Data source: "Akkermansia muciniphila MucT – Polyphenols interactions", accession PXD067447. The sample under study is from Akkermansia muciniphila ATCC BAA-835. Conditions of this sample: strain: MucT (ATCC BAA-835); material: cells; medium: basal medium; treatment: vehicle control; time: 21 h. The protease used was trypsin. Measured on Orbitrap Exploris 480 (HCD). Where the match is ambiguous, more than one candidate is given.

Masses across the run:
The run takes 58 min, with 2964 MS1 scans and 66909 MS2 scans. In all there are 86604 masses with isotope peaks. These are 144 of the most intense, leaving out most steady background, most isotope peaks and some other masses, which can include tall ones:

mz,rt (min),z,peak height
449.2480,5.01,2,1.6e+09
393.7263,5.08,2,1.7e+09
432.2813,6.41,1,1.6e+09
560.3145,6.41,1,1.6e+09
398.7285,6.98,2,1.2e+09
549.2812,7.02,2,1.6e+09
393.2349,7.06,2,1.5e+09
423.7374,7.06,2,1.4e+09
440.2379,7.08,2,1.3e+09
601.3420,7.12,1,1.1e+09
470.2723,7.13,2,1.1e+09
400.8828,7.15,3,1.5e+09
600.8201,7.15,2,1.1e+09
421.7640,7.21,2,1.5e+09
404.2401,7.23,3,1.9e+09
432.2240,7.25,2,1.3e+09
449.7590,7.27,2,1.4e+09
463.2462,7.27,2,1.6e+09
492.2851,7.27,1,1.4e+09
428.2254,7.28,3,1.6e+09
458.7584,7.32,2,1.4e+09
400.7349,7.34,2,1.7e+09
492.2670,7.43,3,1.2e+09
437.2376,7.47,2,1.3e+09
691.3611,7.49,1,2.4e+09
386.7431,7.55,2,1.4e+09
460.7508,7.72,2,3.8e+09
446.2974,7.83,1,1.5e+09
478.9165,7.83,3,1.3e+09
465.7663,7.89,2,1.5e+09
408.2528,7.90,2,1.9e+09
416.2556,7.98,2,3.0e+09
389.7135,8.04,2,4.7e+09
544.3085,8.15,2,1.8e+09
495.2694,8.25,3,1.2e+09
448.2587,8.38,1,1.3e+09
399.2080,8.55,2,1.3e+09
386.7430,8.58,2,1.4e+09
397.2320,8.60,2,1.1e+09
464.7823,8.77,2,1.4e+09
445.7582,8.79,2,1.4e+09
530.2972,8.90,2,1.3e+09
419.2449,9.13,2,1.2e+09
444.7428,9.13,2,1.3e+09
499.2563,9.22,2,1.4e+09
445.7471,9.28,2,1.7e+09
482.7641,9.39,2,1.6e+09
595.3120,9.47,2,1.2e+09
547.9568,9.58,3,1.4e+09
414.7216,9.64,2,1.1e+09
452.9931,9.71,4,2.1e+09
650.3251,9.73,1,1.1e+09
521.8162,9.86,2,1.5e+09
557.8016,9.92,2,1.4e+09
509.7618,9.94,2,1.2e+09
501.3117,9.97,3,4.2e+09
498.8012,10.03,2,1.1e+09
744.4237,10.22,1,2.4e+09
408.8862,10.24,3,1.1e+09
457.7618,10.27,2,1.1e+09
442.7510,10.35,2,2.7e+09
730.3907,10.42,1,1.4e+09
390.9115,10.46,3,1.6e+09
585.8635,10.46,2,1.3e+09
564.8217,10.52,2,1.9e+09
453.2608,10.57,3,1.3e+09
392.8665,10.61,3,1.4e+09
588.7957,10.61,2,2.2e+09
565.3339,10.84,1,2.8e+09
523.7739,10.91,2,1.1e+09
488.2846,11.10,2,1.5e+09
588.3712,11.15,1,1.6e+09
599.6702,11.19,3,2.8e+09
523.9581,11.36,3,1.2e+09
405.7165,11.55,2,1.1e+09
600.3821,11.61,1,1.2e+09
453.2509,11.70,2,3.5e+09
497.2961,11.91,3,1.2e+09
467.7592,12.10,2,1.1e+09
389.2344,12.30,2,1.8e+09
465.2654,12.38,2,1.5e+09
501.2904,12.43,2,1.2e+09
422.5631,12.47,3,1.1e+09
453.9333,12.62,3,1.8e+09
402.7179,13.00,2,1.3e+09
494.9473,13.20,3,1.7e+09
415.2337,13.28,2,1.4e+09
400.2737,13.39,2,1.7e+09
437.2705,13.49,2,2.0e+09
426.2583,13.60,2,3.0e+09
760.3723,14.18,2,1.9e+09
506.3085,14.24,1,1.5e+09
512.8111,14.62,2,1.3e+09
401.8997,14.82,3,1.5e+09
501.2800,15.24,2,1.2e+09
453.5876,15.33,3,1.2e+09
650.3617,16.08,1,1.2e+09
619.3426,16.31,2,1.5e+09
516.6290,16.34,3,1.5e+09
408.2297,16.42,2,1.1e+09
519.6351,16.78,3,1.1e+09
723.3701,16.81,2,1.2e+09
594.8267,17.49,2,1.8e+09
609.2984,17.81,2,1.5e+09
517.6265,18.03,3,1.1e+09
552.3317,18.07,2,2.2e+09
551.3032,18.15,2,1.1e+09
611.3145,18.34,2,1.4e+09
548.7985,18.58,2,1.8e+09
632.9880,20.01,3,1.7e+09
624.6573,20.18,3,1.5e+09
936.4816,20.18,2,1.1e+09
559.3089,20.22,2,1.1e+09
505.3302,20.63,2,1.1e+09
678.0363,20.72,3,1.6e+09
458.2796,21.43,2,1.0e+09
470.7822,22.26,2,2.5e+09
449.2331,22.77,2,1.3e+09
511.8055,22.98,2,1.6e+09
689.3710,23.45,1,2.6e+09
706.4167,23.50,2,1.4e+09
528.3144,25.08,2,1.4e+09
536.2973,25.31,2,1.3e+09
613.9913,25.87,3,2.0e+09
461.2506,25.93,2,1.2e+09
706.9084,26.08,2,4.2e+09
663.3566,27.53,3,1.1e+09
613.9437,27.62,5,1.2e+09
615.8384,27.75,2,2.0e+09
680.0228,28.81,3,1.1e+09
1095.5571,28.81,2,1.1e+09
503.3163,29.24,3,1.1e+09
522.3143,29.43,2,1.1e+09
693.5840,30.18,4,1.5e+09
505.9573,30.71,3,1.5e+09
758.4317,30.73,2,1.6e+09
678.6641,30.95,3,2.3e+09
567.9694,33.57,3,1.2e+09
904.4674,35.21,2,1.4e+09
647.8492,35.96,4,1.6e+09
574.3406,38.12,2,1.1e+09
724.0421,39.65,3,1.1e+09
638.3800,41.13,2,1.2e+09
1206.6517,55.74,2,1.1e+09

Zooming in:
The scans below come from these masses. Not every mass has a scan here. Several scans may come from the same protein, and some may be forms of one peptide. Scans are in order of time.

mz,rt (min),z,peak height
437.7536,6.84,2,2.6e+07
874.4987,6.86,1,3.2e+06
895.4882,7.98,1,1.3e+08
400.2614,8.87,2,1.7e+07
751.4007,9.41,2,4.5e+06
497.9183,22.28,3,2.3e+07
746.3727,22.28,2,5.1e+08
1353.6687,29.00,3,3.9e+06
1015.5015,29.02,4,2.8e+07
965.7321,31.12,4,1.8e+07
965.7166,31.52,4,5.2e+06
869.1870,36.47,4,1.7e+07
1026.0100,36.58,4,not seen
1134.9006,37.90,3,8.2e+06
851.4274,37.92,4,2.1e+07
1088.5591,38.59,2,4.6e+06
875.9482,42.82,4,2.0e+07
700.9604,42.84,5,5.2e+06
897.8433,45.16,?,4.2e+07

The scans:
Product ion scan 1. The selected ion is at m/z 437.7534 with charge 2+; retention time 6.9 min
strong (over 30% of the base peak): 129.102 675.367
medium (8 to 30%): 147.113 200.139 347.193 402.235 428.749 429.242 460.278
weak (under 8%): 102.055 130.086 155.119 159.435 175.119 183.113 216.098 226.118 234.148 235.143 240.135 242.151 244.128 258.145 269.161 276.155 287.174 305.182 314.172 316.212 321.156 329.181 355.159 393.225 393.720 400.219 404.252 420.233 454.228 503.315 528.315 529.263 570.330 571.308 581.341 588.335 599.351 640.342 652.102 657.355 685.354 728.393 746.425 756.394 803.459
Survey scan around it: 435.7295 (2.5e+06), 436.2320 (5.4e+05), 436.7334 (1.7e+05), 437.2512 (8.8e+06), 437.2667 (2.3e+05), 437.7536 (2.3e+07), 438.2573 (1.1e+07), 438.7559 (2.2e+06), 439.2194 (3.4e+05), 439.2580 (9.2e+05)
Ions assigned: 147.113 y1+ +K, 276.155 y2+ +E, 347.193 y3+ +A, 460.278 y4+ +L, 588.335 y5+ +Q, 675.367 y6+ +S, 803.459 y7+ +K, 402.235 y7++, 200.139 b2+ +AK, 287.174 b3+ +S, 528.315 b5+ +QL, 599.351 b6+ +A, 728.393 b7+ +E, 129.102 y1-H2O+, 130.086 y1-NH3+, 258.145 y2-H2O+, 329.181 y3-H2O+, 570.330 y5-H2O+, 571.308 y5-NH3+, 657.355 y6-H2O+, 393.225 y7-H2O++, 393.720 y7-NH3++, 183.113 b2-NH3+, 269.161 b3-H2O+, 581.341 b6-H2O+, 428.749 precursor-H2O++, 429.242 precursor-NH3++, 216.098 int(SQ), 242.151 int(QL), 314.172 int(LAE), 400.219 int(SQLA), 102.055 immonium E
ID: AKSQLAEK (prob. 99%)
Source protein: Malate dehydrogenase (mdh, B2UKY5)

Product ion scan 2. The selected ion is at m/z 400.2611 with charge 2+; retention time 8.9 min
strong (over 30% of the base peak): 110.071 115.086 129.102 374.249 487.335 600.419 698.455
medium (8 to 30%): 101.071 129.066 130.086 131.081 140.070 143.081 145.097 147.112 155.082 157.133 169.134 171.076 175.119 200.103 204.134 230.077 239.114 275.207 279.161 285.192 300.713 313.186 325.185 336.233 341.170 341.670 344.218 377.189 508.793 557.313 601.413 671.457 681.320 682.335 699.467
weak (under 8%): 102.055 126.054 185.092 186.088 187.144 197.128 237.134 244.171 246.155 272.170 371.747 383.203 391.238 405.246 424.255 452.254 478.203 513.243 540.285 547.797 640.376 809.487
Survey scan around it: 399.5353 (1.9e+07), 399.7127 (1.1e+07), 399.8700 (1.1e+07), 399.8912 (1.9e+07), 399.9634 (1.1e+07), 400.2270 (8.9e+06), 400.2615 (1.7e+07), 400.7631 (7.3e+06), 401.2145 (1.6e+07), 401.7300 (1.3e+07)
Ions assigned: 175.119 y1+ +R, 246.155 y2+ +A, 374.249 y3+ +K, 487.335 y4+ +I, 244.171 y4++, 600.419 y5+ +I, 300.713 y5++, 671.457 y6+ +A, 336.233 y6++, 371.747 y7++ +A, 129.066 b2+ +GA, 200.103 b3+ +A, 313.186 b4+ +I, 101.071 a2+, 285.192 a4+
ID: GAAIIKAR (prob. 99%)
Source protein: Malate dehydrogenase (mdh, B2UKY5)

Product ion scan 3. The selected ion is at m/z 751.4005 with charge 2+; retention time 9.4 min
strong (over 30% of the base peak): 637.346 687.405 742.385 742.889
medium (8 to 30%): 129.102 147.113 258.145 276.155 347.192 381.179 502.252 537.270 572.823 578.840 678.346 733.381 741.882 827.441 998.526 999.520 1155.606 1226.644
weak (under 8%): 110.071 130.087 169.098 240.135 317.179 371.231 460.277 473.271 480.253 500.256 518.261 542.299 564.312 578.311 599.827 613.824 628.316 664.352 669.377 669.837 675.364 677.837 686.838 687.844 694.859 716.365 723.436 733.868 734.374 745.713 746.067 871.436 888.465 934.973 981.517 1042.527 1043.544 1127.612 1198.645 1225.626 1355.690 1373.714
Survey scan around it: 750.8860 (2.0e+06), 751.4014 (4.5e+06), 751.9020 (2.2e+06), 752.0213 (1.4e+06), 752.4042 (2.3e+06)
Compared with scan 1, the neutral mass is about 627.29 Da heavier. Shared peaks include scan 1's y1+, y2+, y3+, y4+ and y6+. Moved by the same mass: that scan's b2+ to 827.441 (b7+ here), b5+ to 1155.606 (b10+ here), b6+ to 1226.644 (b11+ here), b7+ to 1355.690 (b12+ here).
Ions assigned: 147.113 y1+ +K, 276.155 y2+ +E, 347.192 y3+ +A, 460.277 y4+ +L, 675.364 y6+ +SQ, 572.823 y10++, 637.346 y11++ +E, 694.859 y12++ +D, 628.316 b5+, 827.441 b7+ +AK, 1042.527 b9+ +SQ, 1155.606 b10+ +L, 578.311 b10++, 1226.644 b11+ +A, 613.824 b11++, 1355.690 b12+ +E, 678.346 b12++, 129.102 y1-H2O+, 130.087 y1-NH3+, 258.145 y2-H2O+, 1127.612 y10-NH3+, 564.312 y10-NH3++, 669.837 b12-NH3++, 742.385 precursor-H2O++, 742.889 precursor-NH3++
ID: LDENRAKSQLAEK (prob. 99%)
Source protein: Malate dehydrogenase (mdh, B2UKY5)

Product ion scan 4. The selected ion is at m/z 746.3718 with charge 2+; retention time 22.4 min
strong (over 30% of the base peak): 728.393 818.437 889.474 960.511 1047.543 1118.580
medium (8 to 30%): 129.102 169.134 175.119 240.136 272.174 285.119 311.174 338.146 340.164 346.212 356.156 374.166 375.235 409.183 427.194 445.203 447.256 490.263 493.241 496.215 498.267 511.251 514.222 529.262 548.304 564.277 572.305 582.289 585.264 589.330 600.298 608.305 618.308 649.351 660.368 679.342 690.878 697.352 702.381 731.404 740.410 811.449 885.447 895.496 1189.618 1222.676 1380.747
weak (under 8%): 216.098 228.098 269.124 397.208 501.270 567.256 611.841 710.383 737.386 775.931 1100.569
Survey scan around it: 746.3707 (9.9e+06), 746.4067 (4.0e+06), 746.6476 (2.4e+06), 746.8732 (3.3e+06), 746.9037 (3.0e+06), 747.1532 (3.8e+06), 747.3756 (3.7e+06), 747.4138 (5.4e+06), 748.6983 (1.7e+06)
Ions assigned: 175.119 y1+ +R, 375.235 y3+ +TV, 490.263 y4+ +D, 589.330 y5+ +V, 660.368 y6+ +A, 731.404 y7+ +A, 818.437 y8+ +S, 889.474 y9+ +A, 960.511 y10+ +A, 1047.543 y11+ +S, 1118.580 y12+ +A, 1189.618 y13+ +A, 216.098 b3+ +GAS, 374.166 b5+ +SA, 445.203 b6+ +A, 572.305 y5-NH3+, 1100.569 y12-H2O+, 285.119 b4-H2O+, 356.156 b5-H2O+, 427.194 b6-H2O+, 514.222 b7-H2O+, 585.264 b8-H2O+
ID: GASSAASAASAAVDTVR (prob. 99%)
Source protein: Malate dehydrogenase (mdh, B2UKY5)

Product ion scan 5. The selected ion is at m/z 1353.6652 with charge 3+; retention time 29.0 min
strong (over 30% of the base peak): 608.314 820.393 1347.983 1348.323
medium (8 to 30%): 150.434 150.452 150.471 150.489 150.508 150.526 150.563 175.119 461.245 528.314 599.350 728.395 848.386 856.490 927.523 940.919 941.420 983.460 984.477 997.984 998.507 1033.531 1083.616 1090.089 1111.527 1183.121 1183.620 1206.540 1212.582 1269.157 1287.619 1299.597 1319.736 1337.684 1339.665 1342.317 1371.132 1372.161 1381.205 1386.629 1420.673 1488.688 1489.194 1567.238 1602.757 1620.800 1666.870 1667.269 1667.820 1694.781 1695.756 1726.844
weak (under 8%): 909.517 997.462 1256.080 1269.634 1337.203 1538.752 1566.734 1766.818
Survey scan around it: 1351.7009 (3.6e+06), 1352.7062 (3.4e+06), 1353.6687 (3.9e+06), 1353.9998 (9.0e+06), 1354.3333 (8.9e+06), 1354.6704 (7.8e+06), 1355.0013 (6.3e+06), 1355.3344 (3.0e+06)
Relative to scan 1, the neutral mass is about 3184.48 Da heavier. The peaks in common include that scan's b5+, b6+ and b7+.
Ions assigned: 175.119 y1+ +R, 461.245 y4+ +TNA, 608.314 y5+ +F, 820.393 y7+ +PD, 983.460 y8+ +Y, 1111.527 y9+ +Q, 1299.597 y11+ +ST, 1386.629 y12+ +S, 940.919 y16++, 997.462 y17++ +I, 1488.688 y26++, 1566.734 y28++ +GV, 528.314 b5+, 599.350 b6+ +A, 728.395 b7+ +E, 856.490 b8+ +K, 927.523 b9+ +A, 1083.616 b11+ +GV, 1319.736 b13+ +HV, 1033.531 b20++, 1090.089 b21++ +I, 1183.121 b22++ +W, 1538.752 b29++, 909.517 b9-H2O+, 1347.983 precursor-NH3+++, 941.420 y16++ 13C, 1183.620 b22++ 13C, 1348.323 precursor-NH3+++ 13C, 1489.194 y26++ 13C, 1567.238 y28++ 13C
ID: AKSQLAEKAGVHVTEVTNMAIWGNHSSTQYPDFTNAR (prob. 99%)
Source protein: Malate dehydrogenase (mdh, B2UKY5)

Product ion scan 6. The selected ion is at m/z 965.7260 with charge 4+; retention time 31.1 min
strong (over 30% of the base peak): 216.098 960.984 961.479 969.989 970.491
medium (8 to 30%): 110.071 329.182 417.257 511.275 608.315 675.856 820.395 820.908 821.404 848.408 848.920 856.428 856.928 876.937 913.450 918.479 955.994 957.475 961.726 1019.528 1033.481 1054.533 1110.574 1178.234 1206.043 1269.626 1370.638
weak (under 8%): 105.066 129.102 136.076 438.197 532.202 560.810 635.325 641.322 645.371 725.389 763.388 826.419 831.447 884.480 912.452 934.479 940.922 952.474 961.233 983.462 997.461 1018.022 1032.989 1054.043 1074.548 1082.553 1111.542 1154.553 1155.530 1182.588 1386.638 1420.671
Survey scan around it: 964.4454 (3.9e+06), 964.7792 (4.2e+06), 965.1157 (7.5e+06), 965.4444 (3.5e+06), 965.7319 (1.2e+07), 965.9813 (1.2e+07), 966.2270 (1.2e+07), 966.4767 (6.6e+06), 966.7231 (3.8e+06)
Relative to scan 5, this peptide measures about 199.10 Da lighter. Recurring here: scan 5's y5+, y7+, y8+, y12+, y16++ and y17++.
Ions assigned: 608.315 y5+, 820.395 y7+ +PD, 983.462 y8+ +Y, 1386.638 y12+, 940.922 y16++, 997.461 y17++ +I, 1032.989 y18++ +A, 1155.530 y20++ +NM, 1206.043 y21++ +T, 1370.638 y24++ +TEV, 216.098 b2+ +SQ, 329.182 b3+ +L, 884.480 b9+, 511.275 b10++ +H, 560.810 b11++ +V, 675.856 b13++ +TE, 725.389 b14++ +V, 1074.548 b20-H2O++, 110.071 immonium H, 136.076 immonium Y, 821.404 y7+ 13C
ID: SQLAEKAGVHVTEVTNMAIWGNHSSTQYPDFTNAR (prob. 90%)
Source protein: Malate dehydrogenase (mdh, B2UKY5)

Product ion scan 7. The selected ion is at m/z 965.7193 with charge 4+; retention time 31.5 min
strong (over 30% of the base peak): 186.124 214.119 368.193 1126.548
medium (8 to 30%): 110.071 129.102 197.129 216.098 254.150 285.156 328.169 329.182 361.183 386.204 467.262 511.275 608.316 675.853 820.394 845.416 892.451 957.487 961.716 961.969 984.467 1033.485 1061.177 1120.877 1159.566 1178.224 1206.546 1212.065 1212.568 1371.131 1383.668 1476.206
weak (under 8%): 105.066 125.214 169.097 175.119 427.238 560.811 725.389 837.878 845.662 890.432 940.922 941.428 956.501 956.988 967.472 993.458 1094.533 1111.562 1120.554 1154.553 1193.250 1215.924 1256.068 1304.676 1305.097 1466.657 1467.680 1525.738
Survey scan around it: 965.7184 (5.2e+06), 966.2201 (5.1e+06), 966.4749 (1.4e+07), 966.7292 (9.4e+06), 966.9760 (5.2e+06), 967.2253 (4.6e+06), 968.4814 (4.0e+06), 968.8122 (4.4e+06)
The same precursor as scan 6 and at about the same time. The peaks in common include that scan's b3+, b10++, b11++, b13++, b14++, y5+, y7+ and y16++.
Ions assigned: 175.119 y1+ +R, 608.316 y5+, 820.394 y7+ +PD, 1212.568 y10+ +TQY, 940.922 y16++, 216.098 b2+ +SQ, 329.182 b3+ +L, 511.275 b10++, 560.811 b11++ +V, 675.853 b13++ +TE, 725.389 b14++ +V, 110.071 immonium H, 941.428 y16++ 13C
ID: SQLAEKAGVHVTEVTNMAIWGNHSSTQYPDFTNAR (prob. 90%)
Source protein: Malate dehydrogenase (mdh, B2UKY5)

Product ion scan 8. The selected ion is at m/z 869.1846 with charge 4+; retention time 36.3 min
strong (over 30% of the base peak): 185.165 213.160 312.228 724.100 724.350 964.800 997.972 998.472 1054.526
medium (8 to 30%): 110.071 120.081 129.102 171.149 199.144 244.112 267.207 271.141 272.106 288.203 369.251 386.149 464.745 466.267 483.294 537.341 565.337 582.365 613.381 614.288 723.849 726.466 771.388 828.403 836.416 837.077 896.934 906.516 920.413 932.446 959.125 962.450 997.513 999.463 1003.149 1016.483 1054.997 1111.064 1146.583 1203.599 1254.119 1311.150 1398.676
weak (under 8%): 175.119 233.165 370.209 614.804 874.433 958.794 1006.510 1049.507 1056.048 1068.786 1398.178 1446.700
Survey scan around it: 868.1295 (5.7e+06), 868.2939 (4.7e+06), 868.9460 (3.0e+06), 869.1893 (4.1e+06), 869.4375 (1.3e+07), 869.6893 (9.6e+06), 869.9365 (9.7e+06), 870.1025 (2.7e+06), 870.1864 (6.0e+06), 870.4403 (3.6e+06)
Ions assigned: 175.119 y1+ +R, 464.745 y7++, 771.388 y14++, 828.403 y15++ +N, 896.934 y16++ +H, 962.450 y17++ +M, 997.972 y18++ +A, 1054.526 y19++ +I, 1111.064 y20++ +L, 1146.583 y21++ +A, 1203.599 y22++ +N, 1254.119 y23++ +T, 836.416 y23+++, 1311.150 y24++ +N, 874.433 y24+++, 1398.178 y25++ +C[+71.0371], 932.446 y25+++, 1446.700 y26++ +P, 964.800 y26+++, 213.160 b2+ +VL, 312.228 b3+ +V, 582.365 b6+ +VGN, 565.337 b6-NH3+, 185.165 a2+, 171.149 int(VV-CO), 199.144 int(VV), 244.112 int(PC[+71.0371]-CO), 271.141 int(VGN), 272.106 int(PC[+71.0371]), 369.251 int(LVVG), 370.209 int(VVGN), 386.149 int(NPC[+71.0371]), 110.071 immonium H, 120.081 immonium F, 998.472 y18++ 13C, 1398.676 y25++ 13C
ID: VLVVGNPC[+71.0371]NTNALIAMHNASGVPSDRFFAMTR (prob. 90%)
Source protein: Malate dehydrogenase (mdh, B2UKY5)

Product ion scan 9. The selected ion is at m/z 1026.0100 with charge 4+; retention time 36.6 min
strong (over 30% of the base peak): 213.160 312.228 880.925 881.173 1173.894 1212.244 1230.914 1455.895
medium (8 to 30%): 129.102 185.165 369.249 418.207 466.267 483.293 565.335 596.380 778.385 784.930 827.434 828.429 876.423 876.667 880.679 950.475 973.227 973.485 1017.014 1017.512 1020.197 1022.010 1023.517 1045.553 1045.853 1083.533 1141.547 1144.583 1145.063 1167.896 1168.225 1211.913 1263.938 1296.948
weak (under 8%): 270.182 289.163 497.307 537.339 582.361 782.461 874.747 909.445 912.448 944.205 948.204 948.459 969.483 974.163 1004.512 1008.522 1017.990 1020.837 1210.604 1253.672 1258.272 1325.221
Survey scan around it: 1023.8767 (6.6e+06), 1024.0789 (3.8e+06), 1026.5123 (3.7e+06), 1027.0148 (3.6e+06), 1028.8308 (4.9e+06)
Ions assigned: 289.163 y2+ +NR, 418.207 y3+ +E, 778.385 y12++, 874.747 y23+++, 912.448 y24+++ +I, 1083.533 y29+++, 1141.547 y30+++ +C[+71.0371], 1173.894 y31+++ +P, 1211.913 y32+++ +N, 1230.914 y33+++ +G, 1263.938 y34+++ +V, 948.204 y34++++, 1296.948 y35+++ +V, 213.160 b2+ +VL, 312.228 b3+ +V, 582.361 b6+ +VGN, 950.475 b27+++, 565.335 b6-NH3+, 185.165 a2+, 369.249 int(LVVG), 948.459 y34++++ 13C, 1212.244 y32+++ 13C
ID: VLVVGNPC[+71.0371]NTNALIAMHNASGVPSDRFFAMTRLDENR (prob. 30%); other (prob. 70%)
Source protein: Malate dehydrogenase (mdh, B2UKY5), if the peptide is right

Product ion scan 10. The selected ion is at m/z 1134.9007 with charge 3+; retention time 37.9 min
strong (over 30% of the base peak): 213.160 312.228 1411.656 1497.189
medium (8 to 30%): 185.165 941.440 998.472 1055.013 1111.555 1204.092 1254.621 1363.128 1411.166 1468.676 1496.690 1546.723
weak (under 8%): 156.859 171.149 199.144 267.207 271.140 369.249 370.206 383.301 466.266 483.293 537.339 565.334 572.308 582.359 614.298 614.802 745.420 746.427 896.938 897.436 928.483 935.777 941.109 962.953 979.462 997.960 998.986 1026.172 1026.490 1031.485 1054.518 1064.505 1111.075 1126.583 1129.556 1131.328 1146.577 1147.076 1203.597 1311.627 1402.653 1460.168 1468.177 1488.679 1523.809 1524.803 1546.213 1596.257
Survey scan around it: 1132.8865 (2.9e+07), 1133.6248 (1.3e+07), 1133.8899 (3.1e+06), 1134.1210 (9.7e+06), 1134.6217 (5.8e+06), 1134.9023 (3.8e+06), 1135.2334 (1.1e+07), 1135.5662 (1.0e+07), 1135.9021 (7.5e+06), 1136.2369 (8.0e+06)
Relative to scan 8, the neutral mass is about 71.03 Da lighter. Shared peaks include scan 8's b3+, b6+, y16++, y18++, y19++, y20++, y21++ and y22++. Moved by the same mass, divided by the ion's charge: scan 8's y26++ to 1411.166.
Ions assigned: 928.483 y7+, 614.298 y10++ +PSD, 896.938 y16++, 997.960 y18++ +AM, 1054.518 y19++ +I, 1111.075 y20++ +L, 1146.577 y21++ +A, 1203.597 y22++ +N, 1411.166 y26++, 1468.177 y27++ +N, 1496.690 y28++ +G, 1546.213 y29++ +V, 213.160 b2+ +VL, 312.228 b3+ +V, 582.359 b6+ +VGN, 1111.555 b11+, 1026.490 y8-NH3+, 1402.653 y26-NH3++, 565.334 b6-NH3+, 185.165 a2+, 271.140 int(VGN), 369.249 int(LVVG), 370.206 int(VVGN), 614.802 y10++ 13C, 897.436 y16++ 13C, 1055.013 y19++ 13C, 1147.076 y21++ 13C, 1204.092 y22++ 13C
ID: VLVVGNPCNTNALIAMHNASGVPSDRFFAMTR (prob. 90%)
Source protein: Malate dehydrogenase (mdh, B2UKY5)

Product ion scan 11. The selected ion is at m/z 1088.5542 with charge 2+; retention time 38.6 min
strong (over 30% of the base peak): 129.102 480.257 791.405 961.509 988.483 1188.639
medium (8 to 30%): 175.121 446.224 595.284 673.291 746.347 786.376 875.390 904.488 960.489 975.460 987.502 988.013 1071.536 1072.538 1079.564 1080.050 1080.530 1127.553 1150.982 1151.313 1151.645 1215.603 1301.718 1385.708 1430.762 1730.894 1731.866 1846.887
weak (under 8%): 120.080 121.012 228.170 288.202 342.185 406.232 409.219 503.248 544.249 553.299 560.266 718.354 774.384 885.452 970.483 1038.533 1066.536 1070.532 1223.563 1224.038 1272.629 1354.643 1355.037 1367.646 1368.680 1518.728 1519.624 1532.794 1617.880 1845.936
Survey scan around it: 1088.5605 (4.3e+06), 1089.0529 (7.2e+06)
Ions assigned: 175.121 y1+ +R, 409.219 y3+ +FS, 480.257 y4+ +A, 595.284 y5+ +D, 791.405 y7+ +PV, 904.488 y8+ +L, 961.509 y9+ +G, 1188.639 y11+ +VQ, 1301.718 y12+ +I, 1430.762 y13+ +E, 1730.894 y16+ +GGW, 1845.936 y17+ +D, 987.502 y18++ +K, 446.224 b4+, 503.248 b5+ +G, 560.266 b6+ +G, 746.347 b7+ +W, 875.390 b8+ +E, 988.483 b9+ +I, 1215.603 b11+ +VQ, 1272.629 b12+ +G, 1385.708 b13+ +L, 774.384 y7-NH3+, 1072.538 y10-NH3+, 1070.532 b10-NH3+, 1368.680 b13-NH3+, 718.354 a7+, 1079.564 precursor-H2O++, 1080.050 precursor-NH3++, 120.080 immonium F, 988.013 y18++ 13C
ID: TTKDGGWEIVQGLPVDAFSR (prob. 99%)
Source protein: Malate dehydrogenase (mdh, B2UKY5)

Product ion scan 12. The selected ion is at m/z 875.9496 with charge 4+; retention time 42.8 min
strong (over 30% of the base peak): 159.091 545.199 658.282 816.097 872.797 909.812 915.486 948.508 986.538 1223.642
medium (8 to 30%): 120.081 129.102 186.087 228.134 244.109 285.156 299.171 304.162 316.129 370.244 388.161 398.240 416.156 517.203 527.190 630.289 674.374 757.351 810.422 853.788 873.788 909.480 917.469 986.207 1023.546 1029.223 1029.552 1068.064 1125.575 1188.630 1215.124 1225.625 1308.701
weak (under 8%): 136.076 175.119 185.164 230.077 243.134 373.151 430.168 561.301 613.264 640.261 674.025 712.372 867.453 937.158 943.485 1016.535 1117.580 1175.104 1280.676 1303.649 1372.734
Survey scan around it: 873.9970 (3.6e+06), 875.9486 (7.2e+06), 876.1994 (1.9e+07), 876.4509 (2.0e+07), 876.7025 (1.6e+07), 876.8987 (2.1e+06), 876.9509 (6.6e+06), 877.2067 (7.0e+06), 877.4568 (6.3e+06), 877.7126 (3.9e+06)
Ions assigned: 175.119 y1+ +R, 304.162 y2+ +E, 561.301 y4+ +KE, 674.374 y5+ +L, 917.469 y7+ +NE, 1016.535 y8+ +V, 1117.580 y9+ +T, 1188.630 y10+ +A, 1303.649 y11+ +D, 915.486 y15++, 1068.064 y18++ +AFS, 712.372 y18+++, 1125.575 y19++ +D, 1175.104 y20++ +V, 1223.642 y21++ +P, 816.097 y21+++, 853.788 y22+++ +L, 1308.701 y23++ +G, 872.797 y23+++, 1372.734 y24++ +Q, 948.508 y25+++ +V, 986.207 y26+++ +I, 1029.223 y27+++ +E, 230.077 b3+ +DGG, 416.156 b4+ +W, 545.199 b5+ +E, 658.282 b6+ +I, 757.351 b7+ +V, 1023.546 b28+++, 1215.124 y21-NH3++, 527.190 b5-H2O+, 640.261 b6-H2O+, 388.161 a4+, 517.203 a5+, 630.289 a6+, 186.087 int(QG), 228.134 int(VQ), 243.134 int(EI), 244.109 int(GW), 285.156 int(VQG), 299.171 int(QGL), 316.129 int(WE), 373.151 int(GWE), 398.240 int(IVQG), 120.081 immonium F, 159.091 immonium W, 986.538 y26+++ 13C, 1029.552 y27+++ 13C
ID: DGGWEIVQGLPVDAFSREKIDATVNELKEER (prob. 99%)
Source protein: Malate dehydrogenase (mdh, B2UKY5)

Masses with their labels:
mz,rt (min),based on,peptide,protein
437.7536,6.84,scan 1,AKSQLAEK,mdh
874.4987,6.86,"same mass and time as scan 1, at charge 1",AKSQLAEK,mdh
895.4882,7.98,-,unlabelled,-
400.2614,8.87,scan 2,GAAIIKAR,mdh
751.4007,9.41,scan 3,LDENRAKSQLAEK,mdh
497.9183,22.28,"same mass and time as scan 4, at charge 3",GASSAASAASAAVDTVR,mdh
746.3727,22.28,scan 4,GASSAASAASAAVDTVR,mdh
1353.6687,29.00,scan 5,AKSQLAEKAGVHVTEVTNMAIWGNHSSTQYPDFTNAR,mdh
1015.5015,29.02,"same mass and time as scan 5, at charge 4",AKSQLAEKAGVHVTEVTNMAIWGNHSSTQYPDFTNAR,mdh
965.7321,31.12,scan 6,SQLAEKAGVHVTEVTNMAIWGNHSSTQYPDFTNAR,mdh
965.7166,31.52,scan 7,SQLAEKAGVHVTEVTNMAIWGNHSSTQYPDFTNAR,mdh
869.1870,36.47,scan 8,VLVVGNPC[+71.0371]NTNALIAMHNASGVPSDRFFAMTR,mdh
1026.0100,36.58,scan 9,VLVVGNPC[+71.0371]NTNALIAMHNASGVPSDRFFAMTRLDENR (only a guess),"mdh, if the peptide is right"
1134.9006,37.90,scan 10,VLVVGNPCNTNALIAMHNASGVPSDRFFAMTR,mdh
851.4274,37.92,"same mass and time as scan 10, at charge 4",VLVVGNPCNTNALIAMHNASGVPSDRFFAMTR,mdh
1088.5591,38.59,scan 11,TTKDGGWEIVQGLPVDAFSR,mdh
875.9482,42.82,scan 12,DGGWEIVQGLPVDAFSREKIDATVNELKEER,mdh
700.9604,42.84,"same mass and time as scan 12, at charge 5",DGGWEIVQGLPVDAFSREKIDATVNELKEER,mdh
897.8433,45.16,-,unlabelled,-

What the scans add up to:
- Scans 1, 2, 3, 4, 5, 6, 7, 8, 10, 11 and 12: 9 peptides of Malate dehydrogenase (mdh, B2UKY5). These scans cover residues 126-199, 227-251 and 287-320 of its 329 residues. Scan 9 may belong here too.